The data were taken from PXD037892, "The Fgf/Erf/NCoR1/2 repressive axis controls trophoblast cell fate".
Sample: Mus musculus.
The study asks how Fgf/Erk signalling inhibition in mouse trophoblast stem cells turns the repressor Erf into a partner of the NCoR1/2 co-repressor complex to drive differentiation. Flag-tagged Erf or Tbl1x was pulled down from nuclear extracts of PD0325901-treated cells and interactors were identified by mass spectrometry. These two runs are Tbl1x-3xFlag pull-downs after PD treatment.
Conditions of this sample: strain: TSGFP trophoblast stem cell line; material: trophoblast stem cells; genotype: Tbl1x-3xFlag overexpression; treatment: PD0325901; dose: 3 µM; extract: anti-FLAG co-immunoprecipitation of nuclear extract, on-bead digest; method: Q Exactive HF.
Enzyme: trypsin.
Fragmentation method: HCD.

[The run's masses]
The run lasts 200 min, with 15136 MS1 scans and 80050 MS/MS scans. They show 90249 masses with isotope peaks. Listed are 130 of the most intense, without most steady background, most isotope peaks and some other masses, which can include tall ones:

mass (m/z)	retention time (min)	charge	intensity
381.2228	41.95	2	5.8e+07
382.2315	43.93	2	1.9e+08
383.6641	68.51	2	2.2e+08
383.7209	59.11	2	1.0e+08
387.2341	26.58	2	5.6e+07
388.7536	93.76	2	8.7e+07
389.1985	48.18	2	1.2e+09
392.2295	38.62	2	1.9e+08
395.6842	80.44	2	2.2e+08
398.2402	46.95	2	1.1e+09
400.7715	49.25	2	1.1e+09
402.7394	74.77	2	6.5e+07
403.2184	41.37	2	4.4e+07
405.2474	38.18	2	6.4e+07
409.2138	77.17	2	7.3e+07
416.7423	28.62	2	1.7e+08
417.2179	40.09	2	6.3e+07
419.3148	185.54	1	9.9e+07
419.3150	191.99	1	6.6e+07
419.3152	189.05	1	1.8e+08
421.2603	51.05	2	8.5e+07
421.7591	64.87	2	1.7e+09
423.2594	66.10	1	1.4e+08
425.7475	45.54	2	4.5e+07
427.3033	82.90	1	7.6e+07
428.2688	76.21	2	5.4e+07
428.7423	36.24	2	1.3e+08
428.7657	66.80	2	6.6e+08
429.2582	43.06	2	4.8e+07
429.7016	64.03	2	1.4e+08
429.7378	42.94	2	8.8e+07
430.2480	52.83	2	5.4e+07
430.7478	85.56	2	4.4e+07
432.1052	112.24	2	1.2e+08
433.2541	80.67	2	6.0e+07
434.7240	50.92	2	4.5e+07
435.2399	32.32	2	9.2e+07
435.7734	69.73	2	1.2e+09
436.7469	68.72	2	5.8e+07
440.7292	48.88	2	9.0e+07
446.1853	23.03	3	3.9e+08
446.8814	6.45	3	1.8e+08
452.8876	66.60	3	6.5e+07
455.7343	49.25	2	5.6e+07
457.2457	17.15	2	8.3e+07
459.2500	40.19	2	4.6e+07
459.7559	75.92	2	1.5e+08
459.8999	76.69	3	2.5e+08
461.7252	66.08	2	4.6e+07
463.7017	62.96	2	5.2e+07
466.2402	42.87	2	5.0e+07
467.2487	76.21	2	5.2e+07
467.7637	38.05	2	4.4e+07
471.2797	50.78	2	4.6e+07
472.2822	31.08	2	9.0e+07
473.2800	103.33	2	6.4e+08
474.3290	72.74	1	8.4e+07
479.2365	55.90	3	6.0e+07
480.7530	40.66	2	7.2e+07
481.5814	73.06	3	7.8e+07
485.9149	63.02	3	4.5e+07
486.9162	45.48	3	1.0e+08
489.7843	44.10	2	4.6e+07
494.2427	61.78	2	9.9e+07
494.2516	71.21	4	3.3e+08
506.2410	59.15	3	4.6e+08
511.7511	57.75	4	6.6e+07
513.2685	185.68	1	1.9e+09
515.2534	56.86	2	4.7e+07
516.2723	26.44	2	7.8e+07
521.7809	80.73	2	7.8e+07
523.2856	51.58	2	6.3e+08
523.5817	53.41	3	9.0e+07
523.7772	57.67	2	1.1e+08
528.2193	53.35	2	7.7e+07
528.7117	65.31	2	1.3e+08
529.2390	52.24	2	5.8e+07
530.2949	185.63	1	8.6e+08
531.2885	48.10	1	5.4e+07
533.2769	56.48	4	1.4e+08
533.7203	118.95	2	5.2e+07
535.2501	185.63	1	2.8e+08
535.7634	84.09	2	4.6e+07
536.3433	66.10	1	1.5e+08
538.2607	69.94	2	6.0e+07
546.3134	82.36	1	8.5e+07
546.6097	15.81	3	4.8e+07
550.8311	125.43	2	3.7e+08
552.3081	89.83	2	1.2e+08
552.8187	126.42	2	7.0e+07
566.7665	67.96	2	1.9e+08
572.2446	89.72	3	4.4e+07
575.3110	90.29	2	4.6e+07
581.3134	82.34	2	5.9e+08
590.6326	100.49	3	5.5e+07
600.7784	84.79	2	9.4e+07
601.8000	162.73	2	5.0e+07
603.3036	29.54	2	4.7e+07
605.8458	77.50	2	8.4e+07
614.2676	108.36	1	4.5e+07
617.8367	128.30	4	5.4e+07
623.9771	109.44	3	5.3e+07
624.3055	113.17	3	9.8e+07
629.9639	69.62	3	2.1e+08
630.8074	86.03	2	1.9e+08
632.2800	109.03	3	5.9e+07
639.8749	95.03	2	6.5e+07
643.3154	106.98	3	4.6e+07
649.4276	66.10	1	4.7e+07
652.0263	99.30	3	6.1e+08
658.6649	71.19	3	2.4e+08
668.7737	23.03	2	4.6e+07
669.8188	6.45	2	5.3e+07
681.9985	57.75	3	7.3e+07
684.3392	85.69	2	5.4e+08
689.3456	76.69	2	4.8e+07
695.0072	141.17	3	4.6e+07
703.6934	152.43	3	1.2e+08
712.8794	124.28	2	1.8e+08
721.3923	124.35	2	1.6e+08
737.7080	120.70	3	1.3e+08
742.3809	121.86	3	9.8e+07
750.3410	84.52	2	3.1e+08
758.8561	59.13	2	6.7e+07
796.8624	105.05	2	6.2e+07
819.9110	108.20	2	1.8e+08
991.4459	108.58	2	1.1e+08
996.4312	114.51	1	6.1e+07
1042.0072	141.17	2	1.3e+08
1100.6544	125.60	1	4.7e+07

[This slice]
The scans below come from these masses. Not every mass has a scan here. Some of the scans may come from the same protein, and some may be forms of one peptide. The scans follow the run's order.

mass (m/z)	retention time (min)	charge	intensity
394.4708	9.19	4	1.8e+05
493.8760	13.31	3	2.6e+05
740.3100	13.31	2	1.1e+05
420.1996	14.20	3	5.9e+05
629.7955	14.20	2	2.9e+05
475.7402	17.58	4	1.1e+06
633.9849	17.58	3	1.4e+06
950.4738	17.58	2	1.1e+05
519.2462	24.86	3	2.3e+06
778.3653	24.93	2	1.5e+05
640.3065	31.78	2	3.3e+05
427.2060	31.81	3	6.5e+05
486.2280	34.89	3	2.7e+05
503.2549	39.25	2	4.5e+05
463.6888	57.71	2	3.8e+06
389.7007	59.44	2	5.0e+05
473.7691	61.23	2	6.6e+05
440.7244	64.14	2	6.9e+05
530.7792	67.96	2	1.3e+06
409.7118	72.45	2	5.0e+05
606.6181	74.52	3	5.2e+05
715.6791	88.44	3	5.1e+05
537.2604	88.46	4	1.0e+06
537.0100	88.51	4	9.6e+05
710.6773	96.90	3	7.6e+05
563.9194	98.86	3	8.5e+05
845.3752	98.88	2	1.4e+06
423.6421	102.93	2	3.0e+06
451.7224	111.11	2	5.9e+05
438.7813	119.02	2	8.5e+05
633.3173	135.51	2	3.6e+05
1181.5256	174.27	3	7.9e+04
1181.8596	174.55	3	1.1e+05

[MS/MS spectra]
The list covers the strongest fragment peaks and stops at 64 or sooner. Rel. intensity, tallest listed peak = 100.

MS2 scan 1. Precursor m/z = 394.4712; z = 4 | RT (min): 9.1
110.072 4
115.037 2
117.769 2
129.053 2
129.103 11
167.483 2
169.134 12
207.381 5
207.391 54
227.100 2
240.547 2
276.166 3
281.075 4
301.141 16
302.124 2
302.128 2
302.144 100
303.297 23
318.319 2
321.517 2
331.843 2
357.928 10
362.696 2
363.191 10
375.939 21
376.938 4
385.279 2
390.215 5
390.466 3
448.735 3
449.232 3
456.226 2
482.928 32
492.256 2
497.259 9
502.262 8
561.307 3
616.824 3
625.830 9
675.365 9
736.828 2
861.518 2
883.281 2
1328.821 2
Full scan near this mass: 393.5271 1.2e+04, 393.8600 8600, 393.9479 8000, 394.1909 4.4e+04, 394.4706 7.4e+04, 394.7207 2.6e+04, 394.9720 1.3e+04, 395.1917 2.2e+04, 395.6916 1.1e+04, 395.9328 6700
Assignment: KPVEKPHEKPETR (confidence 99%)
Ions assigned:
immonium H: 110.072
y2: 276.166
y8^3+: 331.843
p-NH3^4+: 390.215
p-NH3^4+ isotope: 390.466
y7^2+: 448.735
y7^2+ isotope: 449.232
y12^3+: 482.928
internal EKPH: 492.256
y8^2+: 497.259
y4: 502.262
y9^2+: 561.307
y10-H2O^2+: 616.824
y10^2+: 625.830
y11^2+: 675.365

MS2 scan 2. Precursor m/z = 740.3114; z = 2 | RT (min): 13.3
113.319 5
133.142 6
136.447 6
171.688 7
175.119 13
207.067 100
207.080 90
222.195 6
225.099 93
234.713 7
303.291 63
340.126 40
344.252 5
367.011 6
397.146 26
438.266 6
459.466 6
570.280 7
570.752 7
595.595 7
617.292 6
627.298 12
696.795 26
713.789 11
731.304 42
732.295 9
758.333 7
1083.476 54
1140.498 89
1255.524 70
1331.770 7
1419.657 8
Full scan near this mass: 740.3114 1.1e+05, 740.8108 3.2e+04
Assignment: SHDGPGGNMGGSGGHR (confidence 99%)
Ions assigned:
y1: 175.119
b2: 225.099
b3: 340.126
b4: 397.146
y6: 570.280
y13^2+: 570.752
y7: 627.298
y15^2+: 696.795
p-H2O^2+: 731.304
y8: 758.333
y12: 1083.476
y13: 1140.498
y14: 1255.524

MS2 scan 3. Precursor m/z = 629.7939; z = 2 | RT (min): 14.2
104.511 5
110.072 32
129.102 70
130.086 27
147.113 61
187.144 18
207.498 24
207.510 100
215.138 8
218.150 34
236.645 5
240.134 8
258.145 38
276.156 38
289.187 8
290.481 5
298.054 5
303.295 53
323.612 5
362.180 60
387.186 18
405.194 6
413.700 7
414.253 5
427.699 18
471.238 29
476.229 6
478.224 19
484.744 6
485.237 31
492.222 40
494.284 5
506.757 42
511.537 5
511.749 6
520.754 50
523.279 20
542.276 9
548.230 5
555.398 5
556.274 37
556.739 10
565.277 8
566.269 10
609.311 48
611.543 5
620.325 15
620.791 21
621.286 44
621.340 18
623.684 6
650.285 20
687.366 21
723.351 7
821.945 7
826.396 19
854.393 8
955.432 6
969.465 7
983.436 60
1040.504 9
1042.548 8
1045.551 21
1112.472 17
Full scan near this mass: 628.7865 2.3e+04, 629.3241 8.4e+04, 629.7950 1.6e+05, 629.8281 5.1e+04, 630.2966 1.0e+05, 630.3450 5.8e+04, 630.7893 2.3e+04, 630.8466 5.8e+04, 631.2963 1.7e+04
Assignment: RLSHDNMEEK (confidence 99%)
Ions assigned:
immonium H: 110.072
y1-H2O: 129.102
y1-NH3: 130.086
y1: 147.113
y2-H2O: 258.145
y2: 276.156
b6^2+: 362.180
y3-H2O: 387.186
y3: 405.194
b7^2+: 427.699
b8^2+: 492.222
b4: 494.284
b9-NH3^2+: 548.230
b9^2+: 556.739
b5: 609.311
p-H2O^2+: 620.791
p-NH3^2+: 621.286
y5: 650.285
b6: 723.351
a7: 826.396
b7: 854.393
b8: 983.436
b9: 1112.472

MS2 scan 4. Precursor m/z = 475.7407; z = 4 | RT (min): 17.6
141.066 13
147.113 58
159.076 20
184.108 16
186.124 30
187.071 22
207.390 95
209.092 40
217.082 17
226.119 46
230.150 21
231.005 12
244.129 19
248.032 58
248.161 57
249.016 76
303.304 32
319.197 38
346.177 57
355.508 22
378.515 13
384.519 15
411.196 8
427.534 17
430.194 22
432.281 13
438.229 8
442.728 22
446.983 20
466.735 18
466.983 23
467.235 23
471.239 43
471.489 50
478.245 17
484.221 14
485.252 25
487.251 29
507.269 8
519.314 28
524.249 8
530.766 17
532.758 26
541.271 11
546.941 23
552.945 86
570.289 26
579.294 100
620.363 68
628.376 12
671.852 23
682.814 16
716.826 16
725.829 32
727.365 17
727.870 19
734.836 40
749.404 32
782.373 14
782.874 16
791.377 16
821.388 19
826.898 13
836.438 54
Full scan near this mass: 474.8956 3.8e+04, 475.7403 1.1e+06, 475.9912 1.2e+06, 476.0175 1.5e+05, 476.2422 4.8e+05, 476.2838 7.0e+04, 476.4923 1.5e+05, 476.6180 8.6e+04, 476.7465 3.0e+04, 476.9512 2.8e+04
Assignment: DKGEQGKPSHSETSLATK (confidence 99%)
Ions assigned:
y1: 147.113
internal GE-CO: 159.076
internal KG: 186.124
internal GE: 187.071
internal SE: 217.082
b2-H2O: 226.119
y2-H2O: 230.150
b2: 244.129
y2: 248.161
y3: 319.197
b10^3+: 355.508
b11^3+: 384.519
b12^3+: 427.534
b4: 430.194
y4: 432.281
y17^4+: 446.983
p-H2O^4+: 471.239
p-H2O^4+ isotope: 471.489
y9-H2O^2+: 478.245
y9^2+: 487.251
y5: 519.314
b10-NH3^2+: 524.249
y10^2+: 530.766
b10^2+: 532.758
y16^3+: 552.945
y11-H2O^2+: 570.289
y11^2+: 579.294
y6: 620.363
y13^2+: 671.852
b13-NH3^2+: 682.814
b14-H2O^2+: 725.829
y14-NH3^2+: 727.365
y14-NH3^2+ isotope: 727.870
b14^2+: 734.836
y7: 749.404
b15-H2O^2+: 782.373
b15-H2O^2+ isotope: 782.874
b15^2+: 791.377
b16^2+: 826.898
y8: 836.438

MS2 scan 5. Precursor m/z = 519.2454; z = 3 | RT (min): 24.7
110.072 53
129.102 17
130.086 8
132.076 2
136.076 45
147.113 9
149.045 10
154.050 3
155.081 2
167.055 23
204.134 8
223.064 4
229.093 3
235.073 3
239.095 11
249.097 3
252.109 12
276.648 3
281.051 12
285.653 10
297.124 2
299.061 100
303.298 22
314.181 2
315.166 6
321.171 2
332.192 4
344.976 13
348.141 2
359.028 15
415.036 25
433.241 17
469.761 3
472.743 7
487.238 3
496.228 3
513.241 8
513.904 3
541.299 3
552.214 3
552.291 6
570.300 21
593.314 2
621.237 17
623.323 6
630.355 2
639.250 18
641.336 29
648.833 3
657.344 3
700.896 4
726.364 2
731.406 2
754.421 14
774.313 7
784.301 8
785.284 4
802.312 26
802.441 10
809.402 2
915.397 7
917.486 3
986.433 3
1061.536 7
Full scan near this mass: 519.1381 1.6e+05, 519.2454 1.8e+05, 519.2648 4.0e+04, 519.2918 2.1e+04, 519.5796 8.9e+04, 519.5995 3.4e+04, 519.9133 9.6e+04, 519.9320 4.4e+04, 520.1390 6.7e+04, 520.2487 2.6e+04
Assignment: HNNEGSYLAHTQGK (confidence 99%)
Ions assigned:
immonium H: 110.072
y1-H2O: 129.102
y1-NH3: 130.086
immonium Y: 136.076
y1: 147.113
y2: 204.134
internal NN: 229.093
b4-H2O^2+: 239.095
b2: 252.109
y5-H2O^2+: 276.648
y5^2+: 285.653
y3-H2O: 314.181
y3-NH3: 315.166
y6^2+: 321.171
y3: 332.192
b3-H2O: 348.141
y4: 433.241
p-H2O^3+: 513.241
b5: 552.214
y5-H2O: 552.291
y5: 570.300
b6-H2O: 621.237
y6-H2O: 623.323
b6: 639.250
y6: 641.336
y7: 754.421
a7: 774.313
b7-H2O: 784.301
b7-NH3: 785.284
b7: 802.312
b8: 915.397
y8: 917.486
b9: 986.433
y10: 1061.536

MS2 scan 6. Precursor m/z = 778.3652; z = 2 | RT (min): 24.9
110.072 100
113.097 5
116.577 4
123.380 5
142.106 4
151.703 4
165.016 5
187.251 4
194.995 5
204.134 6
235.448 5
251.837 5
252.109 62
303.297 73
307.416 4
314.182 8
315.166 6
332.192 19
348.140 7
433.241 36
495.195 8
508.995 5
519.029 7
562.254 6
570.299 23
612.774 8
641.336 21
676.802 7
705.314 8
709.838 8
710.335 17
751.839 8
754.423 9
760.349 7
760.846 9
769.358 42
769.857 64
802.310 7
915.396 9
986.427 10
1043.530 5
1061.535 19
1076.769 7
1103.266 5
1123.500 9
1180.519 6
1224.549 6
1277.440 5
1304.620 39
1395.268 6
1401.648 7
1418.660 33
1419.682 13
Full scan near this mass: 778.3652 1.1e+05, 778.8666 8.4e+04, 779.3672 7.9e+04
Same neutral mass as scan 5, at another charge and at about the same time. The peaks in common include scan 5's b9, y2, y3, y4, y5, y6, y7 and y10.
Assignment: HNNEGSYLAHTQGK (confidence 99%)
Ions assigned:
immonium H: 110.072
y2: 204.134
b2: 252.109
y3-H2O: 314.182
y3-NH3: 315.166
y3: 332.192
b3-H2O: 348.140
y4: 433.241
b4: 495.195
b10^2+: 562.254
y5: 570.299
b11^2+: 612.774
y6: 641.336
b12^2+: 676.802
b13^2+: 705.314
y13^2+: 709.838
y7: 754.423
p-H2O^2+: 769.358
p-NH3^2+: 769.857
b7: 802.310
b8: 915.396
b9: 986.427
y10-H2O: 1043.530
y10: 1061.535
b10: 1123.500
b11: 1224.549
y12: 1304.620
y13-NH3: 1401.648
y13: 1418.660

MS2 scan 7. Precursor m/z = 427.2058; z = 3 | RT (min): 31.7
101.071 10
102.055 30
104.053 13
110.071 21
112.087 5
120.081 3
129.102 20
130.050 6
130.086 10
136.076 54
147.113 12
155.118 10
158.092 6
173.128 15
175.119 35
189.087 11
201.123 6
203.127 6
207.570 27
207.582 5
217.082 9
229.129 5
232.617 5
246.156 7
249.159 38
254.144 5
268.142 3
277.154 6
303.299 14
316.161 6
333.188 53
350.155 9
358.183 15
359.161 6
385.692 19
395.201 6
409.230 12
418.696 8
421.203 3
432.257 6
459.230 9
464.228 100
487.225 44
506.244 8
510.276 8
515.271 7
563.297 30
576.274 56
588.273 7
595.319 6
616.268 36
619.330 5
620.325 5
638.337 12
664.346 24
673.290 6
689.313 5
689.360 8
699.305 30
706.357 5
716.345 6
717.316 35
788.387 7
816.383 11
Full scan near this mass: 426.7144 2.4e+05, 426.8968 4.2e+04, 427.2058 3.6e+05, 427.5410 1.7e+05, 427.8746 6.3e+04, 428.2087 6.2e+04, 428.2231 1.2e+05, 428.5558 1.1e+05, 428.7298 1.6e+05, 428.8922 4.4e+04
Assignment: RSNEETVMSAR (confidence 99%)
Ions assigned:
immonium E: 102.055
immonium M: 104.053
immonium R-NH3: 112.087
y1-NH3: 158.092
internal TV-CO: 173.128
y1: 175.119
internal TV: 201.123
y2-NH3: 229.129
y4^2+: 232.617
y2: 246.156
y3-NH3: 316.161
y3: 333.188
b6-H2O^2+: 350.155
b3: 358.183
b6^2+: 359.161
p-H2O^3+: 421.203
a4: 459.230
y4: 464.228
b4: 487.225
y5: 563.297
a5: 588.273
b5: 616.268
y6: 664.346
b6-H2O: 699.305
b6: 717.316
a7: 788.387
b7: 816.383

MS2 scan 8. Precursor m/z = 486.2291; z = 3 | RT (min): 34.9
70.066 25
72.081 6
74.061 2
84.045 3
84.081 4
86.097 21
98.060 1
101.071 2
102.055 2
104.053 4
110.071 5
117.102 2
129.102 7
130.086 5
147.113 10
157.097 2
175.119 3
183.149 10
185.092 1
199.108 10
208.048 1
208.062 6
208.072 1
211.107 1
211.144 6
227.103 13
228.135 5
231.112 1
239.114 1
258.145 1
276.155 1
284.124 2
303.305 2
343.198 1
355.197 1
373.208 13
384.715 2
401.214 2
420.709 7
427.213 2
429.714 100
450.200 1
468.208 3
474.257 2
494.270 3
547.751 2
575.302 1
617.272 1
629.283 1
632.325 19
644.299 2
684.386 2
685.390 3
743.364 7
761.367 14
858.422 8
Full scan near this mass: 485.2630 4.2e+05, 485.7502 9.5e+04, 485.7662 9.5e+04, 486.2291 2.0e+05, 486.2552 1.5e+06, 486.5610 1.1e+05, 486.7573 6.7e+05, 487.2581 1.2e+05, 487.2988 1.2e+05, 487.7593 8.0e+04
Assignment: HTVVGMSQMDSHK (confidence 90%)
Ions assigned:
immonium V: 72.081
y1^2+: 74.061
immonium Q-NH3: 84.045
immonium K-NH3: 84.081
immonium Q: 101.071
immonium M: 104.053
immonium H: 110.071
y1-H2O: 129.102
y1-NH3: 130.086
y1: 147.113
b2: 239.114
b8^2+: 420.709
b5: 494.270
y5: 617.272
Apparently also in the isolation window: LPEGTTPEK, charge 2, m/z 486.26; its peaks: b2 211.144, y2 276.155, y3 373.208, y4 474.257, y5 575.302, y6 632.325, y7 761.367, y8 858.422

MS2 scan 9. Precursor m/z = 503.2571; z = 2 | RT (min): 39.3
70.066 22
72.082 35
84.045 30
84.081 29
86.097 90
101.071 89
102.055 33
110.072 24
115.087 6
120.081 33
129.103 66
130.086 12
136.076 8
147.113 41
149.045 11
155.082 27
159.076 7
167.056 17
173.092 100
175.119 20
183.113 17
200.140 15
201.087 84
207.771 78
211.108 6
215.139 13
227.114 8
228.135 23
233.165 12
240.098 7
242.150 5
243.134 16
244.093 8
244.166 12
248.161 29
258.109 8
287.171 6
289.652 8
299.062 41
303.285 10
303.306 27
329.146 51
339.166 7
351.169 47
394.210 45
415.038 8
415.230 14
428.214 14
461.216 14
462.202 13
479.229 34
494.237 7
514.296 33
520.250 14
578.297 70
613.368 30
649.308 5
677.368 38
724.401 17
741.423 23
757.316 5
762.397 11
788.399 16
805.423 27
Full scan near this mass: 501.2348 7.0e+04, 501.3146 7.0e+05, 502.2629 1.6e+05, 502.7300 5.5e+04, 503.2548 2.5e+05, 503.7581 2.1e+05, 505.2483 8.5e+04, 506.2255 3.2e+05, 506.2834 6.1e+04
Assignment: AEQVVQGM[+15.9949]K (confidence 99%)
Ions assigned:
immonium V: 72.082
immonium E-H2O: 84.045
immonium K-NH3: 84.081
immonium Q: 101.071
immonium E: 102.055
y1-H2O: 129.103
y1-NH3: 130.086
y1: 147.113
a2: 173.092
b2: 201.087
y3-CH4SO: 287.171
y5^2+: 289.652
b3: 329.146
y3: 351.169
y4-CH4SO: 415.230
b4: 428.214
y4-H2O: 461.216
y4-NH3: 462.202
y4: 479.229
y5-CH4SO: 514.296
y5: 578.297
y6-CH4SO: 613.368
y6: 677.368
y7-CH4SO: 741.423
y7-NH3: 788.399
y7: 805.423

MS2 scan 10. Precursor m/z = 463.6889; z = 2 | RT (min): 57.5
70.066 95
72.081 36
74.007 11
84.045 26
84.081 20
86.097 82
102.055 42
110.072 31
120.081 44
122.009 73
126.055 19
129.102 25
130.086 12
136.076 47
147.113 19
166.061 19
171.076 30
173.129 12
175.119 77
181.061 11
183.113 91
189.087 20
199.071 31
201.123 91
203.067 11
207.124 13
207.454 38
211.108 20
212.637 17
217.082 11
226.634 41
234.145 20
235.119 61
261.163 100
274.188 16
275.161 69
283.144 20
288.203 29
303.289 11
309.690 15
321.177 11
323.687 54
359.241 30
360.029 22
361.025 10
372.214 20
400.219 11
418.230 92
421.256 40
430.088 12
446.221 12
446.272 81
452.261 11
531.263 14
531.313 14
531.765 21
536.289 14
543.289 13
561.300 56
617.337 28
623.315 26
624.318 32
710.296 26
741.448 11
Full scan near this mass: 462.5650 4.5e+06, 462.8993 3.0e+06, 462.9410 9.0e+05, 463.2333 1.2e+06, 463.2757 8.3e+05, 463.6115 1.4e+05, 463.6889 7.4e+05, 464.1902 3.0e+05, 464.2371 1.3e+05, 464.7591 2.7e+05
Assignment: ESC[+45.9877]DSALR (confidence 99%)
Ions assigned:
immonium E-H2O: 84.045
immonium L/I: 86.097
a1: 102.055
y1: 175.119
a2: 189.087
b2-H2O: 199.071
b2: 217.082
y2: 288.203
y3: 359.241
y4: 446.272
y5-H2O: 543.289
y5: 561.300
y6: 710.296

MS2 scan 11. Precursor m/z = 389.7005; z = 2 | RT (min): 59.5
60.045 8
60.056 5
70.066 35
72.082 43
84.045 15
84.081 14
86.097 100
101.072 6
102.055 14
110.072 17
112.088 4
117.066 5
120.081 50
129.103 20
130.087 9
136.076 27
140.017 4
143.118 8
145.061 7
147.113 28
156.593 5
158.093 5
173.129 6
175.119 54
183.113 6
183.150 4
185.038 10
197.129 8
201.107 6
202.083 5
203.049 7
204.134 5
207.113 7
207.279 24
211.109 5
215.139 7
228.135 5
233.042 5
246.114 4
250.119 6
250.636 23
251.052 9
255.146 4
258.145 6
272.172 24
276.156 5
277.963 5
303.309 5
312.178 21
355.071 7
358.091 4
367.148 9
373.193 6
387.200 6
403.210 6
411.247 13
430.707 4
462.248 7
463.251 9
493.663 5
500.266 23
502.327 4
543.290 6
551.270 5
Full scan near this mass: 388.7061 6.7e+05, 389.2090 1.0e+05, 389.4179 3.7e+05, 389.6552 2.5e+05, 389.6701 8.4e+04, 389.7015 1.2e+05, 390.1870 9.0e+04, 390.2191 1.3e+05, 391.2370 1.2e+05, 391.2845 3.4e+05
Assignment: LNAIC[+45.9877]AK (confidence 70%)
Ions assigned:
immonium K-NH3: 84.081
immonium L/I: 86.097
y1-H2O: 129.103
y1-NH3: 130.087
y1: 147.113
b2-NH3: 211.109
b2: 228.135
y3: 367.148
y5: 551.270

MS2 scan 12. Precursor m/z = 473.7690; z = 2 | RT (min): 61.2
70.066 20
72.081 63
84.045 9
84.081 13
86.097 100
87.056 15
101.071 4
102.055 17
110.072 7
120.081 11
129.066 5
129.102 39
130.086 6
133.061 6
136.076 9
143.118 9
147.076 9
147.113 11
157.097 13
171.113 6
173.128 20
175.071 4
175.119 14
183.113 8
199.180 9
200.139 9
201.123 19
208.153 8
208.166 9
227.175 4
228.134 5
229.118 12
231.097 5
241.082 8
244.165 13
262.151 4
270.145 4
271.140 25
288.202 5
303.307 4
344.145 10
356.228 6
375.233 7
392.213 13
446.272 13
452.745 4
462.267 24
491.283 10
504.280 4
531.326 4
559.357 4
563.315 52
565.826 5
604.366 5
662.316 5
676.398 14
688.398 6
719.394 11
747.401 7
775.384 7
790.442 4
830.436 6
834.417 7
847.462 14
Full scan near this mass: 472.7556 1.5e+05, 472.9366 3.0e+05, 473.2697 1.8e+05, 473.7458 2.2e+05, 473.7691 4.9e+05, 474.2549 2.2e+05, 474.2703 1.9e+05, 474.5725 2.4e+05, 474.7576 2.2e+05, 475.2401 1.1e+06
Assignment: VGNLTSLSR (confidence 99%)
Ions assigned:
immonium V: 72.081
immonium L/I: 86.097
immonium N: 87.056
a2: 129.102
b2: 157.097
internal SL-CO: 173.128
y1: 175.119
internal SL-H2O: 183.113
internal NL-CO: 200.139
internal SL: 201.123
internal NL: 228.134
y2: 262.151
b3: 271.140
y3: 375.233
y4: 462.267
y5: 563.315
y6: 676.398
y7: 790.442
y8-NH3: 830.436
y8: 847.462
Apparently also in the isolation window: LDDLVSTGK, charge 2, m/z 474.26; its peaks: y1 147.113, b2 229.118, b3 344.145, y4 392.213, y5 491.283, y6 604.366, y7 719.394, y8 834.417

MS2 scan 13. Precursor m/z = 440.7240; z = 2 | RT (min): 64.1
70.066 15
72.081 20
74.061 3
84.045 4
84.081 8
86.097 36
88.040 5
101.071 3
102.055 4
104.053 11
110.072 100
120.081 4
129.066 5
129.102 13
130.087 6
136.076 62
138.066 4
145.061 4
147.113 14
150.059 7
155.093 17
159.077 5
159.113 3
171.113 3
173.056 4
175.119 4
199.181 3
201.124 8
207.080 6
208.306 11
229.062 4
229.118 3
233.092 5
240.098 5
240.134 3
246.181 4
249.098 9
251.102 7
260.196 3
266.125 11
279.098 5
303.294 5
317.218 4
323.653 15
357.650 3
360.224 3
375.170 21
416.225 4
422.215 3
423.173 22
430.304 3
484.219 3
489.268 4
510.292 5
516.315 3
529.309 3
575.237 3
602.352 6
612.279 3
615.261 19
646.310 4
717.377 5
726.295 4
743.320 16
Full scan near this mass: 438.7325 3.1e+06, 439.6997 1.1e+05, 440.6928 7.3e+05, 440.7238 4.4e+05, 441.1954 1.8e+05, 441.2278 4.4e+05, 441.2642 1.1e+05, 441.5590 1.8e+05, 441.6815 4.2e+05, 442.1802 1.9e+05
Assignment: YDLENVK (confidence 99%)
Ions assigned:
immonium V: 72.081
immonium E-H2O: 84.045
immonium K-NH3: 84.081
immonium L/I: 86.097
immonium D: 88.040
immonium E: 102.055
y1-H2O: 129.102
y1-NH3: 130.087
immonium Y: 136.076
y1: 147.113
y2: 246.181
a2: 251.102
b2: 279.098
y3: 360.224
y4: 489.268
y5: 602.352
y6: 717.377

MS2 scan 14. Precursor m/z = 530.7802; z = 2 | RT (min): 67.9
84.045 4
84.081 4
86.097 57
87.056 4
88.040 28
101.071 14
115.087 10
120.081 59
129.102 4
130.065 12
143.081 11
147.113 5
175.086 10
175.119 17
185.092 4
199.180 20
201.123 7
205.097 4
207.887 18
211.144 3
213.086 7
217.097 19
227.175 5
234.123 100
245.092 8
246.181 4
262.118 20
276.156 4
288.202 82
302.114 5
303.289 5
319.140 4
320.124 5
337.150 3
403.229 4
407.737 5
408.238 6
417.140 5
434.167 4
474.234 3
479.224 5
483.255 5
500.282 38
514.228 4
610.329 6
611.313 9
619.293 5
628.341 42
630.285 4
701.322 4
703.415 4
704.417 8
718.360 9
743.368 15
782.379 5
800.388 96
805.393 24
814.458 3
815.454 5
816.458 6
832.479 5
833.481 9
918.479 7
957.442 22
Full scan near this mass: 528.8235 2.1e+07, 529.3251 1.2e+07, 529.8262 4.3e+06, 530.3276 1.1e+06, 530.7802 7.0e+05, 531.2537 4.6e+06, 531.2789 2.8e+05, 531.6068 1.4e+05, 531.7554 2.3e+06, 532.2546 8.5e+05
Assignment: AALSVDEVEK (confidence 90%)
Ions assigned:
immonium E-H2O: 84.045
immonium K-NH3: 84.081
immonium L/I: 86.097
immonium D: 88.040
a2: 115.087
y1-H2O: 129.102
b2: 143.081
y1: 147.113
y2: 276.156
y5: 619.293
y6: 718.360
y7: 805.393
y8: 918.479
Apparently also in the isolation window: NFGDQPDIR, charge 2, m/z 531.25; its peaks: y1 175.119, b2 262.118, y2 288.202, b3 319.140, y3 403.229, b4 434.167, y4 500.282, y5 628.341, y6 743.368, y7 800.388

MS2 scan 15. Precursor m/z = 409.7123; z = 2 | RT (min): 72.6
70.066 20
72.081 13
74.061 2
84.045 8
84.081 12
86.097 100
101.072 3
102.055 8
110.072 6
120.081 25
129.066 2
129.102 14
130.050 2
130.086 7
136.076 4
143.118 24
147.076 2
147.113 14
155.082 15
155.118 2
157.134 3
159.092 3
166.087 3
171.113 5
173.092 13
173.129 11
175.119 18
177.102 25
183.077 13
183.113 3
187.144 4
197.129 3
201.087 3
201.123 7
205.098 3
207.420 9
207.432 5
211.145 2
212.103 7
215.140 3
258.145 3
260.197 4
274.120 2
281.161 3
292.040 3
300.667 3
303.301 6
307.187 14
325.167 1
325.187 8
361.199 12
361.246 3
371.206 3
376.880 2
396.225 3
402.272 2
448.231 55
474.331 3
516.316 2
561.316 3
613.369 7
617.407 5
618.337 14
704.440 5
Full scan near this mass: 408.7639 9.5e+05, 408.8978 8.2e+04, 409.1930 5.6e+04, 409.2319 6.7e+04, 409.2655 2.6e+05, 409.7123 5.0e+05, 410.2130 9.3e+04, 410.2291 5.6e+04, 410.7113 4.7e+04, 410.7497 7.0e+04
Assignment: EAGLSWR (confidence 98%)
Ions assigned:
immonium E-H2O: 84.045
immonium L/I: 86.097
internal AG-CO: 101.072
a1: 102.055
internal AG: 129.066
internal GL-CO: 143.118
immonium W: 159.092
internal GL: 171.113
a2: 173.092
internal LS-CO: 173.129
y1: 175.119
b2-H2O: 183.077
internal LS-H2O: 183.113
b2: 201.087
internal LS: 201.123
internal GLS: 258.145
internal SW: 274.120
y4^2+: 281.161
y5-H2O^2+: 300.667
y2: 361.199
y3: 448.231
y4: 561.316
y5: 618.337

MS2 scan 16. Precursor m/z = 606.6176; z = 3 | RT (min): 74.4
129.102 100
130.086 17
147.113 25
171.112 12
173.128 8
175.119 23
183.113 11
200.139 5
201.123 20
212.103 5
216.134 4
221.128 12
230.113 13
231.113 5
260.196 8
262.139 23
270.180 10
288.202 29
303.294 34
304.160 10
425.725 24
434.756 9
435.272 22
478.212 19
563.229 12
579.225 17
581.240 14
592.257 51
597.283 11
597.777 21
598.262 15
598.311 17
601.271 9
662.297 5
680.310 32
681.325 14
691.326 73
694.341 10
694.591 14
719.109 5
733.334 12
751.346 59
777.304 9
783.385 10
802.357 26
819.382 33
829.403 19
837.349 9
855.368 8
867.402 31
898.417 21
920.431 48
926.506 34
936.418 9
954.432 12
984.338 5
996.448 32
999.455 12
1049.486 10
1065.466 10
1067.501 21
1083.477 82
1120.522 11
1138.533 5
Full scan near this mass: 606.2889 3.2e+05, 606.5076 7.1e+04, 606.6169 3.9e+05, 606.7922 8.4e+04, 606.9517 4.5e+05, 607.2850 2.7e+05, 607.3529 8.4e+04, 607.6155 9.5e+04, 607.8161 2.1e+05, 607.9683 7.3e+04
Assignment: KTC[+45.9877]TTVAFTQVNSEDK (confidence 99%)
Ions assigned:
y1-H2O: 129.102
y1-NH3: 130.086
y1: 147.113
internal VA: 171.112
internal TV-CO: 173.128
internal TV-H2O: 183.113
internal TV: 201.123
internal TQ-H2O: 212.103
internal TQ: 230.113
y2: 262.139
y4: 478.212
b5-H2O: 563.229
b5: 581.240
y5: 592.257
b6-H2O: 662.297
b6: 680.310
y6: 691.326
b7-H2O: 733.334
b7: 751.346
y7-NH3: 802.357
y7: 819.382
b8: 898.417
y8: 920.431
b9: 999.455
y9-H2O: 1049.486
y9: 1067.501
y10-H2O: 1120.522
y10: 1138.533

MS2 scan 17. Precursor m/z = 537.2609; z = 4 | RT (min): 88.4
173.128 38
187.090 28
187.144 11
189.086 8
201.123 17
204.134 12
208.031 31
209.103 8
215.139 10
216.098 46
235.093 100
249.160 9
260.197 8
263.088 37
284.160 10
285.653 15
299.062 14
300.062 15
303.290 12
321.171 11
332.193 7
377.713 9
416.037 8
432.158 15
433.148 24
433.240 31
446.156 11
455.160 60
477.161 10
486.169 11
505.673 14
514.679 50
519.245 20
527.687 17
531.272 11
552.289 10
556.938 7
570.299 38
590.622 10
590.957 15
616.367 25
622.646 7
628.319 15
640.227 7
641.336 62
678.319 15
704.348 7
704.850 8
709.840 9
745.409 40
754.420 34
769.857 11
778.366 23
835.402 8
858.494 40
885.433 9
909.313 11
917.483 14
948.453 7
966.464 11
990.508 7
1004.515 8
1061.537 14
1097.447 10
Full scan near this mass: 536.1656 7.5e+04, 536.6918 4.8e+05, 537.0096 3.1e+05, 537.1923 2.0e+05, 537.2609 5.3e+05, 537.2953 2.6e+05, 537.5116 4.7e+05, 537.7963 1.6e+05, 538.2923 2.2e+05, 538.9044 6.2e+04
Assignment: LC[+45.9877]LTLHNNEGSYLAHTQGK selected as M+1 (confidence 99%)
Ions assigned:
internal LT-CO: 187.144
y2: 204.134
internal AH: 209.103
internal LT: 215.139
a2: 235.093
b2: 263.088
y5^2+: 285.653
y6^2+: 321.171
y3: 332.193
y7^2+: 377.713
y4: 433.240
y14^3+: 519.245
y10^2+: 531.272
y5-H2O: 552.289
y15^3+: 556.938
y5: 570.299
y16^3+: 590.622
y16^3+ isotope: 590.957
y17^3+: 628.319
y6: 641.336
y13^2+: 709.840
y7: 754.420
y14-NH3^2+: 769.857
y14^2+: 778.366
y16^2+: 885.433
y8: 917.483
y9: 1004.515
y10: 1061.537

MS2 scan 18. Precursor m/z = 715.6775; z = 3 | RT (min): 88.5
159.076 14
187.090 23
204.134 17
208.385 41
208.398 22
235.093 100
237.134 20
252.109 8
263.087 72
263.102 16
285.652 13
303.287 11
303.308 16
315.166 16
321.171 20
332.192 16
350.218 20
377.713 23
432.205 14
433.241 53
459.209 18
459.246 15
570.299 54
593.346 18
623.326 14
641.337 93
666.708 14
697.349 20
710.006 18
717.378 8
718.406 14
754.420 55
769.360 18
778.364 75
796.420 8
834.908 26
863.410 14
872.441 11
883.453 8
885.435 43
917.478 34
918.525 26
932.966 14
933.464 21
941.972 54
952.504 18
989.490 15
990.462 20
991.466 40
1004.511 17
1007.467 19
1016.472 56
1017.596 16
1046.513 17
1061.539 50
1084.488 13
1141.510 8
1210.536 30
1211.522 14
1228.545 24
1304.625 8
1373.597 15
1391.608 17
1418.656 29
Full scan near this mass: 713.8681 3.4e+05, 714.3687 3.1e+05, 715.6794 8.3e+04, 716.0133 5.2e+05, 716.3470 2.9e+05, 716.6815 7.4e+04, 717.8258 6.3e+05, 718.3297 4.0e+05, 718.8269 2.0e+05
Against scan 6, this peptide measures about 589.29 Da heavier. Recurring here: scan 6's y3, y4, y5, y6, y7, y10, y12 and y13. Moved by the same mass: that scan's b4 to 1084.488 (b9 here), b7 to 1391.608 (b12 here).
Assignment: LC[+45.9877]LTLHNNEGSYLAHTQGK (confidence 99%)
Ions assigned:
y2: 204.134
a2: 235.093
internal HN: 252.109
b2: 263.087
y5^2+: 285.652
y3-NH3: 315.166
y6^2+: 321.171
y3: 332.192
y7^2+: 377.713
y4: 433.241
b4-H2O: 459.209
y8^2+: 459.246
y5: 570.299
y6-H2O: 623.326
y6: 641.337
p-NH3^3+: 710.006
y7: 754.420
y14-H2O^2+: 769.360
y14^2+: 778.364
y15^2+: 834.908
y16^2+: 885.435
y8: 917.478
y17-H2O^2+: 932.966
y17-NH3^2+: 933.464
y17^2+: 941.972
y9: 1004.511
y18-H2O^2+: 1007.467
y18^2+: 1016.472
y10: 1061.539
b9: 1084.488
b10: 1141.510
b11-H2O: 1210.536
b11-NH3: 1211.522
b11: 1228.545
y12: 1304.625
b12-H2O: 1373.597
b12: 1391.608
y13: 1418.656

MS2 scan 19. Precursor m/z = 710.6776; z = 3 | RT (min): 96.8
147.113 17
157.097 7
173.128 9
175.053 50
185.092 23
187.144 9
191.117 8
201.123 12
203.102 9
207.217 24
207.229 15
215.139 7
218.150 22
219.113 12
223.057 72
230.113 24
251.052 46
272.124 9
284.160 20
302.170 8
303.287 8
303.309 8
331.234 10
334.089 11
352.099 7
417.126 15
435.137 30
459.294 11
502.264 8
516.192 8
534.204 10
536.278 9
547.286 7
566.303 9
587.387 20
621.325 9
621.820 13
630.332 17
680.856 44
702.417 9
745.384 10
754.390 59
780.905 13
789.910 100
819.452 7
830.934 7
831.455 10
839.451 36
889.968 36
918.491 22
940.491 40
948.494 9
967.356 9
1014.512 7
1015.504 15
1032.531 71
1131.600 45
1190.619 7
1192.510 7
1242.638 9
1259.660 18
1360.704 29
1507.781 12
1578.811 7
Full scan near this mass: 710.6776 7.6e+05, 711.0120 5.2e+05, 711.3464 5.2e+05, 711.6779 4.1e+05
Assignment: TC[+45.9877]TTVAFTQVNSEDKGALAK (confidence 99%)
Ions assigned:
y1: 147.113
internal TT-H2O: 185.092
internal AF-CO: 191.117
y2-NH3: 201.123
internal TT: 203.102
y2: 218.150
internal AF: 219.113
a2: 223.057
internal TQ: 230.113
b2: 251.052
internal TTV-H2O: 284.160
internal TTV: 302.170
y3: 331.234
b3-H2O: 334.089
b3: 352.099
b4-H2O: 435.137
y5: 459.294
b5-H2O: 534.204
y11^2+: 566.303
y6: 587.387
y12-H2O^2+: 621.325
y12-NH3^2+: 621.820
y12^2+: 630.332
y13^2+: 680.856
y7: 702.417
y14-H2O^2+: 745.384
y14^2+: 754.390
y15-H2O^2+: 780.905
y15^2+: 789.910
y16-NH3^2+: 830.934
y8: 831.455
y16^2+: 839.451
y17^2+: 889.968
y9: 918.491
y18^2+: 940.491
y10-H2O: 1014.512
y10-NH3: 1015.504
y10: 1032.531
y11: 1131.600
y12-NH3: 1242.638
y12: 1259.660
y13: 1360.704
y14: 1507.781
y15: 1578.811

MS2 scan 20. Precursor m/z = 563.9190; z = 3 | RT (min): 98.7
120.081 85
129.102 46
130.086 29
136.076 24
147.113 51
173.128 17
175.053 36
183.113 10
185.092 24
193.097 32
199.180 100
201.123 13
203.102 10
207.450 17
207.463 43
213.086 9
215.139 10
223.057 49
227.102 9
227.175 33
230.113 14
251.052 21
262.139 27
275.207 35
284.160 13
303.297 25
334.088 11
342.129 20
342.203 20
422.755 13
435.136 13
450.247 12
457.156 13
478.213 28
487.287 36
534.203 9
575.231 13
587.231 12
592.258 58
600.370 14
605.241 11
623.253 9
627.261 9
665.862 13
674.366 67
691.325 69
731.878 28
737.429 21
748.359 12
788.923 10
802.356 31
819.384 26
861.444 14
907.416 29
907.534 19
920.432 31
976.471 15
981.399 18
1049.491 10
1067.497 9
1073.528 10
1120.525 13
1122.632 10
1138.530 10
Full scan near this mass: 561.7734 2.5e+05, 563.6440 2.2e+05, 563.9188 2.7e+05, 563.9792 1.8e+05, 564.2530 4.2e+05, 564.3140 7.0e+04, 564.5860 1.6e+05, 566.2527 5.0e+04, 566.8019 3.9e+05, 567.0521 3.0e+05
Compared with scan 16, this peptide measures about 128.10 Da lighter. Recurring here: that scan's y2, y4, y5, y6, y7, y8, y9 and y10. Shifted by that mass: scan 16's b7 to 623.253 (b6 here).
Assignment: TC[+45.9877]TTVAFTQVNSEDK (confidence 99%)
Ions assigned:
immonium F: 120.081
y1-H2O: 129.102
y1-NH3: 130.086
y1: 147.113
internal TV-CO: 173.128
internal TV-H2O: 183.113
internal TT-H2O: 185.092
internal TV: 201.123
internal TT: 203.102
a2: 223.057
internal TQ: 230.113
b2: 251.052
y2: 262.139
b3-H2O: 334.088
b4-H2O: 435.136
y4: 478.213
b5-H2O: 534.203
y5-NH3: 575.231
y5: 592.258
b6-H2O: 605.241
b6: 623.253
y6: 691.325
y7-NH3: 802.356
y7: 819.384
y8: 920.432
y9-H2O: 1049.491
y9: 1067.497
y10-H2O: 1120.525
y10: 1138.530

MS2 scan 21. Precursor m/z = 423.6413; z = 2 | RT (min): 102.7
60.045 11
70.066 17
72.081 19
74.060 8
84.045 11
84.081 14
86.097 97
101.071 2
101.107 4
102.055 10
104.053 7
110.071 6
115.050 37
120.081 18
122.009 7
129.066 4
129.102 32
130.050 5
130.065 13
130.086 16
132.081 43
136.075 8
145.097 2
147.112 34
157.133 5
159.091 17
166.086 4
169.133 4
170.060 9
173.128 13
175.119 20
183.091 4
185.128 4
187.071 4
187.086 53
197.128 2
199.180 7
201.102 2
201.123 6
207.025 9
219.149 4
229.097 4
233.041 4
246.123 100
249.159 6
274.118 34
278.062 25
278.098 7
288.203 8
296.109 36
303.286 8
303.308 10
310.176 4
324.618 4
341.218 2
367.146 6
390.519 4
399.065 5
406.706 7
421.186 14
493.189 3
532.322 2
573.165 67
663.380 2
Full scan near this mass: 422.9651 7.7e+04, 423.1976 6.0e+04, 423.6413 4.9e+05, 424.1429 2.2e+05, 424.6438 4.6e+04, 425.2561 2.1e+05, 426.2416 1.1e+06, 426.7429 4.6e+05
Assignment: SWC[+45.9877]GAC[+45.9877]K (confidence 85%)
Ions assigned:
a1: 60.045
immonium K-NH3: 84.081
immonium K: 101.107
y1-H2O: 129.102
y1-NH3: 130.086
y1: 147.112
immonium W: 159.091
a2: 246.123
b2: 274.118
internal C[+45.9877]GA: 278.062
y2-H2O: 278.098
y2: 296.109
y3: 367.146
y5: 573.165

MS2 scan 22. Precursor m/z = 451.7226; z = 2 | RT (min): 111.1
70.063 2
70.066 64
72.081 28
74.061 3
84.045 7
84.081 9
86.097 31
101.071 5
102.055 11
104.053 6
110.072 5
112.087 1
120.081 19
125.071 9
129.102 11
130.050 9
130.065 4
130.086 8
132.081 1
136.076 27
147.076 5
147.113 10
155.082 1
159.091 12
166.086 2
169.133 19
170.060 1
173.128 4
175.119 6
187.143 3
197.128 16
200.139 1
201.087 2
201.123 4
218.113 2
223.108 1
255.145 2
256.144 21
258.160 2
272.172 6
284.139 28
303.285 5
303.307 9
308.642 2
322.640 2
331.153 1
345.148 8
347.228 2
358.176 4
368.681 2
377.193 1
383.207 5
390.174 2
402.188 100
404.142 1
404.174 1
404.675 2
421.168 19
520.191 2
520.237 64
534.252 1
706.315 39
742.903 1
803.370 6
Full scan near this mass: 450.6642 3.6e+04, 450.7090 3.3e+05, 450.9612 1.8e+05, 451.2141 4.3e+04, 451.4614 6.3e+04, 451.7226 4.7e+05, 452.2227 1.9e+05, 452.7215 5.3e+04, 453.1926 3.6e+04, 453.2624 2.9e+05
Assignment: VPWVC[+45.9877]PR (confidence 99%)
Ions assigned:
immonium P: 70.066
immonium V: 72.081
immonium R-NH3: 112.087
immonium W: 159.091
a2: 169.133
y1: 175.119
b2: 197.128
y2-NH3: 255.145
internal PW-CO: 256.144
y2: 272.172
internal PW: 284.139
y5-NH3^2+: 345.148
b3: 383.207
y6^2+: 402.188
y3-NH3: 404.142
y3: 421.168
y4: 520.237
y5: 706.315
y6: 803.370

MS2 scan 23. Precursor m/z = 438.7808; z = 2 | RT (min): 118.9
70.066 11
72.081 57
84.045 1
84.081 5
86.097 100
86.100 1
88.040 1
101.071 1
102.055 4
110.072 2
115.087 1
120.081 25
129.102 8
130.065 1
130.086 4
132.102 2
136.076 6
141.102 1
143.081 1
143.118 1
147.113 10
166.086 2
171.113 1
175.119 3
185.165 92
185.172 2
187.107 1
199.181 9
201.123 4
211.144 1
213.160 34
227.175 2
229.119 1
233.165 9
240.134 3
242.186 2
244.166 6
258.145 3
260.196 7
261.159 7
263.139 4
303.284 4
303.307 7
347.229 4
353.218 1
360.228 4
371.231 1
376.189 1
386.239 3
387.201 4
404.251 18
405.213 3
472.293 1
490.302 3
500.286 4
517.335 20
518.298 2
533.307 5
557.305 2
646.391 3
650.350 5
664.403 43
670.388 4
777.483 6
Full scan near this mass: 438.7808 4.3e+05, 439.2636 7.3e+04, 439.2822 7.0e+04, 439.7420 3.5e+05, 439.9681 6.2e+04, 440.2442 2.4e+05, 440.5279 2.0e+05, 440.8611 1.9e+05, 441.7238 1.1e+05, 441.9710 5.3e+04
Assignment: VLFLGSLK (confidence 99%)
Ions assigned:
immonium V: 72.081
immonium K-NH3: 84.081
immonium L/I: 86.097
immonium F: 120.081
y1-H2O: 129.102
y1-NH3: 130.086
internal LG-CO: 143.118
y1: 147.113
internal LG: 171.113
a2: 185.165
internal SL: 201.123
b2: 213.160
internal LF-CO: 233.165
internal LGS-H2O: 240.134
y2-H2O: 242.186
internal LGS: 258.145
y2: 260.196
internal LF: 261.159
y3: 347.229
b3: 360.228
internal LGSL: 371.231
y4-H2O: 386.239
y4: 404.251
internal FLGS: 405.213
y5: 517.335
y6-H2O: 646.391
y6: 664.403
y7: 777.483

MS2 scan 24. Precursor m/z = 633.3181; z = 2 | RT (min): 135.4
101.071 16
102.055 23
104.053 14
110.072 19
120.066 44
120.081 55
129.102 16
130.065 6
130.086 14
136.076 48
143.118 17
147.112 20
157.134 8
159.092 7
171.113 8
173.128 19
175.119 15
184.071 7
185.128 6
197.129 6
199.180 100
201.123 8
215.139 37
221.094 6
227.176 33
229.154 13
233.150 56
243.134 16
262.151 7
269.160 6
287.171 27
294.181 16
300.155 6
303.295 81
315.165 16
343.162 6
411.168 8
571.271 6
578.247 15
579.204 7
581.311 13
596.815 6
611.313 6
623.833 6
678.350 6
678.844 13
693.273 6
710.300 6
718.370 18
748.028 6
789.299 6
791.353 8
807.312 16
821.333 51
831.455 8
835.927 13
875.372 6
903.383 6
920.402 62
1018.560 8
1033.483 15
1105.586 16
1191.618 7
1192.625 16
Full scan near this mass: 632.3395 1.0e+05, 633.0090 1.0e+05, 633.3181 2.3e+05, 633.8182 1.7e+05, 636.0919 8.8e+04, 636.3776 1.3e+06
Assignment: IEGYDDQVLIT (confidence 99%)
Ions assigned:
immonium Q: 101.071
y1-H2O: 102.055
y1: 120.066
immonium Y: 136.076
a2: 215.139
y2: 233.150
b2: 243.134
b3: 300.155
internal DQV: 343.162
b5: 578.247
b6: 693.273
b7: 821.333
b8: 920.402
b9: 1033.483

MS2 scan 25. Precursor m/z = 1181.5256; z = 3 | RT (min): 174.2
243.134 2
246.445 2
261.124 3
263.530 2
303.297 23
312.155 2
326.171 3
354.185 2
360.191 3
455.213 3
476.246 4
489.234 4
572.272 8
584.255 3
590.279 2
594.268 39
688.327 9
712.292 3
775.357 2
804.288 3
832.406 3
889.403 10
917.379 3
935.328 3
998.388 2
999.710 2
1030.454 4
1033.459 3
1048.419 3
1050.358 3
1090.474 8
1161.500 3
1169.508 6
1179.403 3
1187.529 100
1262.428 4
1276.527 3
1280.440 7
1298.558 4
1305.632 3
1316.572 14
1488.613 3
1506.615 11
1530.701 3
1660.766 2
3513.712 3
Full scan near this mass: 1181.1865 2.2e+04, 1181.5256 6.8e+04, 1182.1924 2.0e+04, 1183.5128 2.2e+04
Assignment: LIPLDEEC[+45.9877]AMDETP[+15.9949]YVETLEPGGSGGSPDGAGGSK selected as M+2 (confidence 90%)
Ions assigned:
internal LE: 243.134
internal PLD: 326.171
internal PLDE: 455.213
y6: 476.246
internal PLDEE: 584.255
y15^2+: 594.268
y8: 688.327
y9: 775.357
y11: 889.403
b9: 1030.454
y13: 1033.459
y14: 1090.474
b10: 1161.500
y15-H2O: 1169.508
y15: 1187.529
b11: 1276.527
y16-H2O: 1298.558
y16: 1316.572
b13-H2O: 1488.613
b13: 1506.615
y18: 1530.701

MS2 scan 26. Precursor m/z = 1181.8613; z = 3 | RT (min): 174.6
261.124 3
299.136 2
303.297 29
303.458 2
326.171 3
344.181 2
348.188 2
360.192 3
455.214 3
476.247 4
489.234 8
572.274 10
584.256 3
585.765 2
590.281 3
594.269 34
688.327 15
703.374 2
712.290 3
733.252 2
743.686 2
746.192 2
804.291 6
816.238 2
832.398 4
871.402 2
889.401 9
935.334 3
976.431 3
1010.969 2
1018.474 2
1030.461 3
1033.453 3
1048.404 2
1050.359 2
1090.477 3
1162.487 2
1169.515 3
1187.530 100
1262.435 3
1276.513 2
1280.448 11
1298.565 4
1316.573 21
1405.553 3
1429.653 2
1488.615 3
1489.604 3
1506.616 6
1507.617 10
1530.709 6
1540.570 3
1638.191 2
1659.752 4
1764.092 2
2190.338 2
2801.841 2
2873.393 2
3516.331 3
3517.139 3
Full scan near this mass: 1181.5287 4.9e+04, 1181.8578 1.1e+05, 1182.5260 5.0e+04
Assignment: LIPLDEEC[+45.9877]AMDETP[+15.9949]YVETLEPGGSGGSPDGAGGSK selected as M+3 (confidence 90%)
Ions assigned:
internal PGGS: 299.136
internal PLD: 326.171
internal ETL: 344.181
y4: 348.188
internal PLDE: 455.214
y6: 476.247
internal PLDEE: 584.256
y15^2+: 594.269
y8: 688.327
internal PLDEEC[+45.9877]: 733.252
y11: 889.401
y12: 976.431
b9: 1030.461
y13: 1033.453
y14: 1090.477
y15-H2O: 1169.515
y15: 1187.530
y16-H2O: 1298.565
y16: 1316.573
y17: 1429.653
b13-H2O: 1488.615
b13: 1506.616
b13 isotope: 1507.617
y18: 1530.709
y19: 1659.752

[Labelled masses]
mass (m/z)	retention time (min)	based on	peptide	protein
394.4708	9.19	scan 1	KPVEKPHEKPETR	Larp4
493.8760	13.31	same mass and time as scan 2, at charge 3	SHDGPGGNMGGSGGHR	Ppp1r10
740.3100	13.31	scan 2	SHDGPGGNMGGSGGHR	Ppp1r10
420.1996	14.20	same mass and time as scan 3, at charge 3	RLSHDNMEEK	Ppp1r10
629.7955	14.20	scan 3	RLSHDNMEEK	Ppp1r10
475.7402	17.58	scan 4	DKGEQGKPSHSETSLATK	Nsrp1
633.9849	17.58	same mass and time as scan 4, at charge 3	DKGEQGKPSHSETSLATK	Nsrp1
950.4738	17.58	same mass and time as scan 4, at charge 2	DKGEQGKPSHSETSLATK	Nsrp1
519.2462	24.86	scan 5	HNNEGSYLAHTQGK	Sf3a2
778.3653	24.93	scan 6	HNNEGSYLAHTQGK	Sf3a2
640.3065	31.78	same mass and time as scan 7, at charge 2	RSNEETVMSAR	Nsrp1
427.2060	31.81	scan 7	RSNEETVMSAR	Nsrp1
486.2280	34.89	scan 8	HTVVGMSQMDSHK	Casz1
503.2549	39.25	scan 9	AEQVVQGM[+15.9949]K	Txndc12
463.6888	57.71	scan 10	ESC[+45.9877]DSALR	Capza1
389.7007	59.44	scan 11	LNAIC[+45.9877]AK (uncertain)	Casz1, if the peptide is right
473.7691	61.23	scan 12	VGNLTSLSR	Nrde2
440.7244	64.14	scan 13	YDLENVK	Casz1
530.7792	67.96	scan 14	AALSVDEVEK	Eif4g1
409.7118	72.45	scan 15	EAGLSWR	Eif4g1
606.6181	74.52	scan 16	KTC[+45.9877]TTVAFTQVNSEDK	Rpl7a
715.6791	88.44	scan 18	LC[+45.9877]LTLHNNEGSYLAHTQGK	Sf3a2
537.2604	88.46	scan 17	LC[+45.9877]LTLHNNEGSYLAHTQGK selected as M+1	Sf3a2
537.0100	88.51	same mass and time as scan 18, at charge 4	LC[+45.9877]LTLHNNEGSYLAHTQGK	Sf3a2
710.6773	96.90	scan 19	TC[+45.9877]TTVAFTQVNSEDKGALAK	Rpl7a
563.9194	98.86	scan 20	TC[+45.9877]TTVAFTQVNSEDK	Rpl7a
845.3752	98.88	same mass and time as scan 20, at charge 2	TC[+45.9877]TTVAFTQVNSEDK	Rpl7a
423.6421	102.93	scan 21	SWC[+45.9877]GAC[+45.9877]K	Txndc12
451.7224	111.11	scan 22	VPWVC[+45.9877]PR	Ppp1r10
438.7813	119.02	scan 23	VLFLGSLK	Coro2a
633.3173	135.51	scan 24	IEGYDDQVLIT	Capza1
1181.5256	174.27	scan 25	LIPLDEEC[+45.9877]AMDETP[+15.9949]YVETLEPGGSGGSPDGAGGSK selected as M+2	Ppp1r10
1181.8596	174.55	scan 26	LIPLDEEC[+45.9877]AMDETP[+15.9949]YVETLEPGGSGGSPDGAGGSK selected as M+3	Ppp1r10

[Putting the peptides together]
- Scans 2, 3, 22, 25 and 26: 4 peptides of Serine/threonine-protein phosphatase 1 regulatory subunit 10 (Ppp1r10, Q80W00). These scans cover residues 449-465, 519-553 and 781-796 of its 888 residues.
- Scans 4 and 7: 2 peptides of Nuclear speckle splicing regulatory protein 1 (Nsrp1, Q5NCR9). These scans cover residues 466-483 and 510-520 of its 542 residues.
- Scans 5, 6, 17 and 18: 2 peptides of Splicing factor 3A subunit 2 (Sf3a2, Q62203). These scans cover residues 58-76 of its 475 residues.
- Scans 8 and 13: 2 peptides of Zinc finger protein castor homolog 1 (Casz1, Q9CWL2). These scans cover residues 338-344 and 1580-1592 of its 1761 residues. Scan 11 may belong here too.
- Scans 9 and 21: 2 peptides of Thioredoxin domain-containing protein 12 (Txndc12, Q9CQU0). These scans cover residues 62-68 and 142-150 of its 170 residues.
- Scans 10 and 24: 2 peptides of F-actin-capping protein subunit alpha-1 (Capza1, P47753). These scans cover residues 67-77 and 122-129 of its 286 residues.
- Scans 14 and 15: 2 peptides of Eukaryotic translation initiation factor 4 gamma 1 (Eif4g1, Q6NZJ6). These scans cover residues 1235-1244 and 1398-1404 of its 1600 residues.
- Scans 16, 19 and 20: 3 peptides of Large ribosomal subunit protein eL8 (Rpl7a, P12970). These scans cover residues 197-217 of its 266 residues.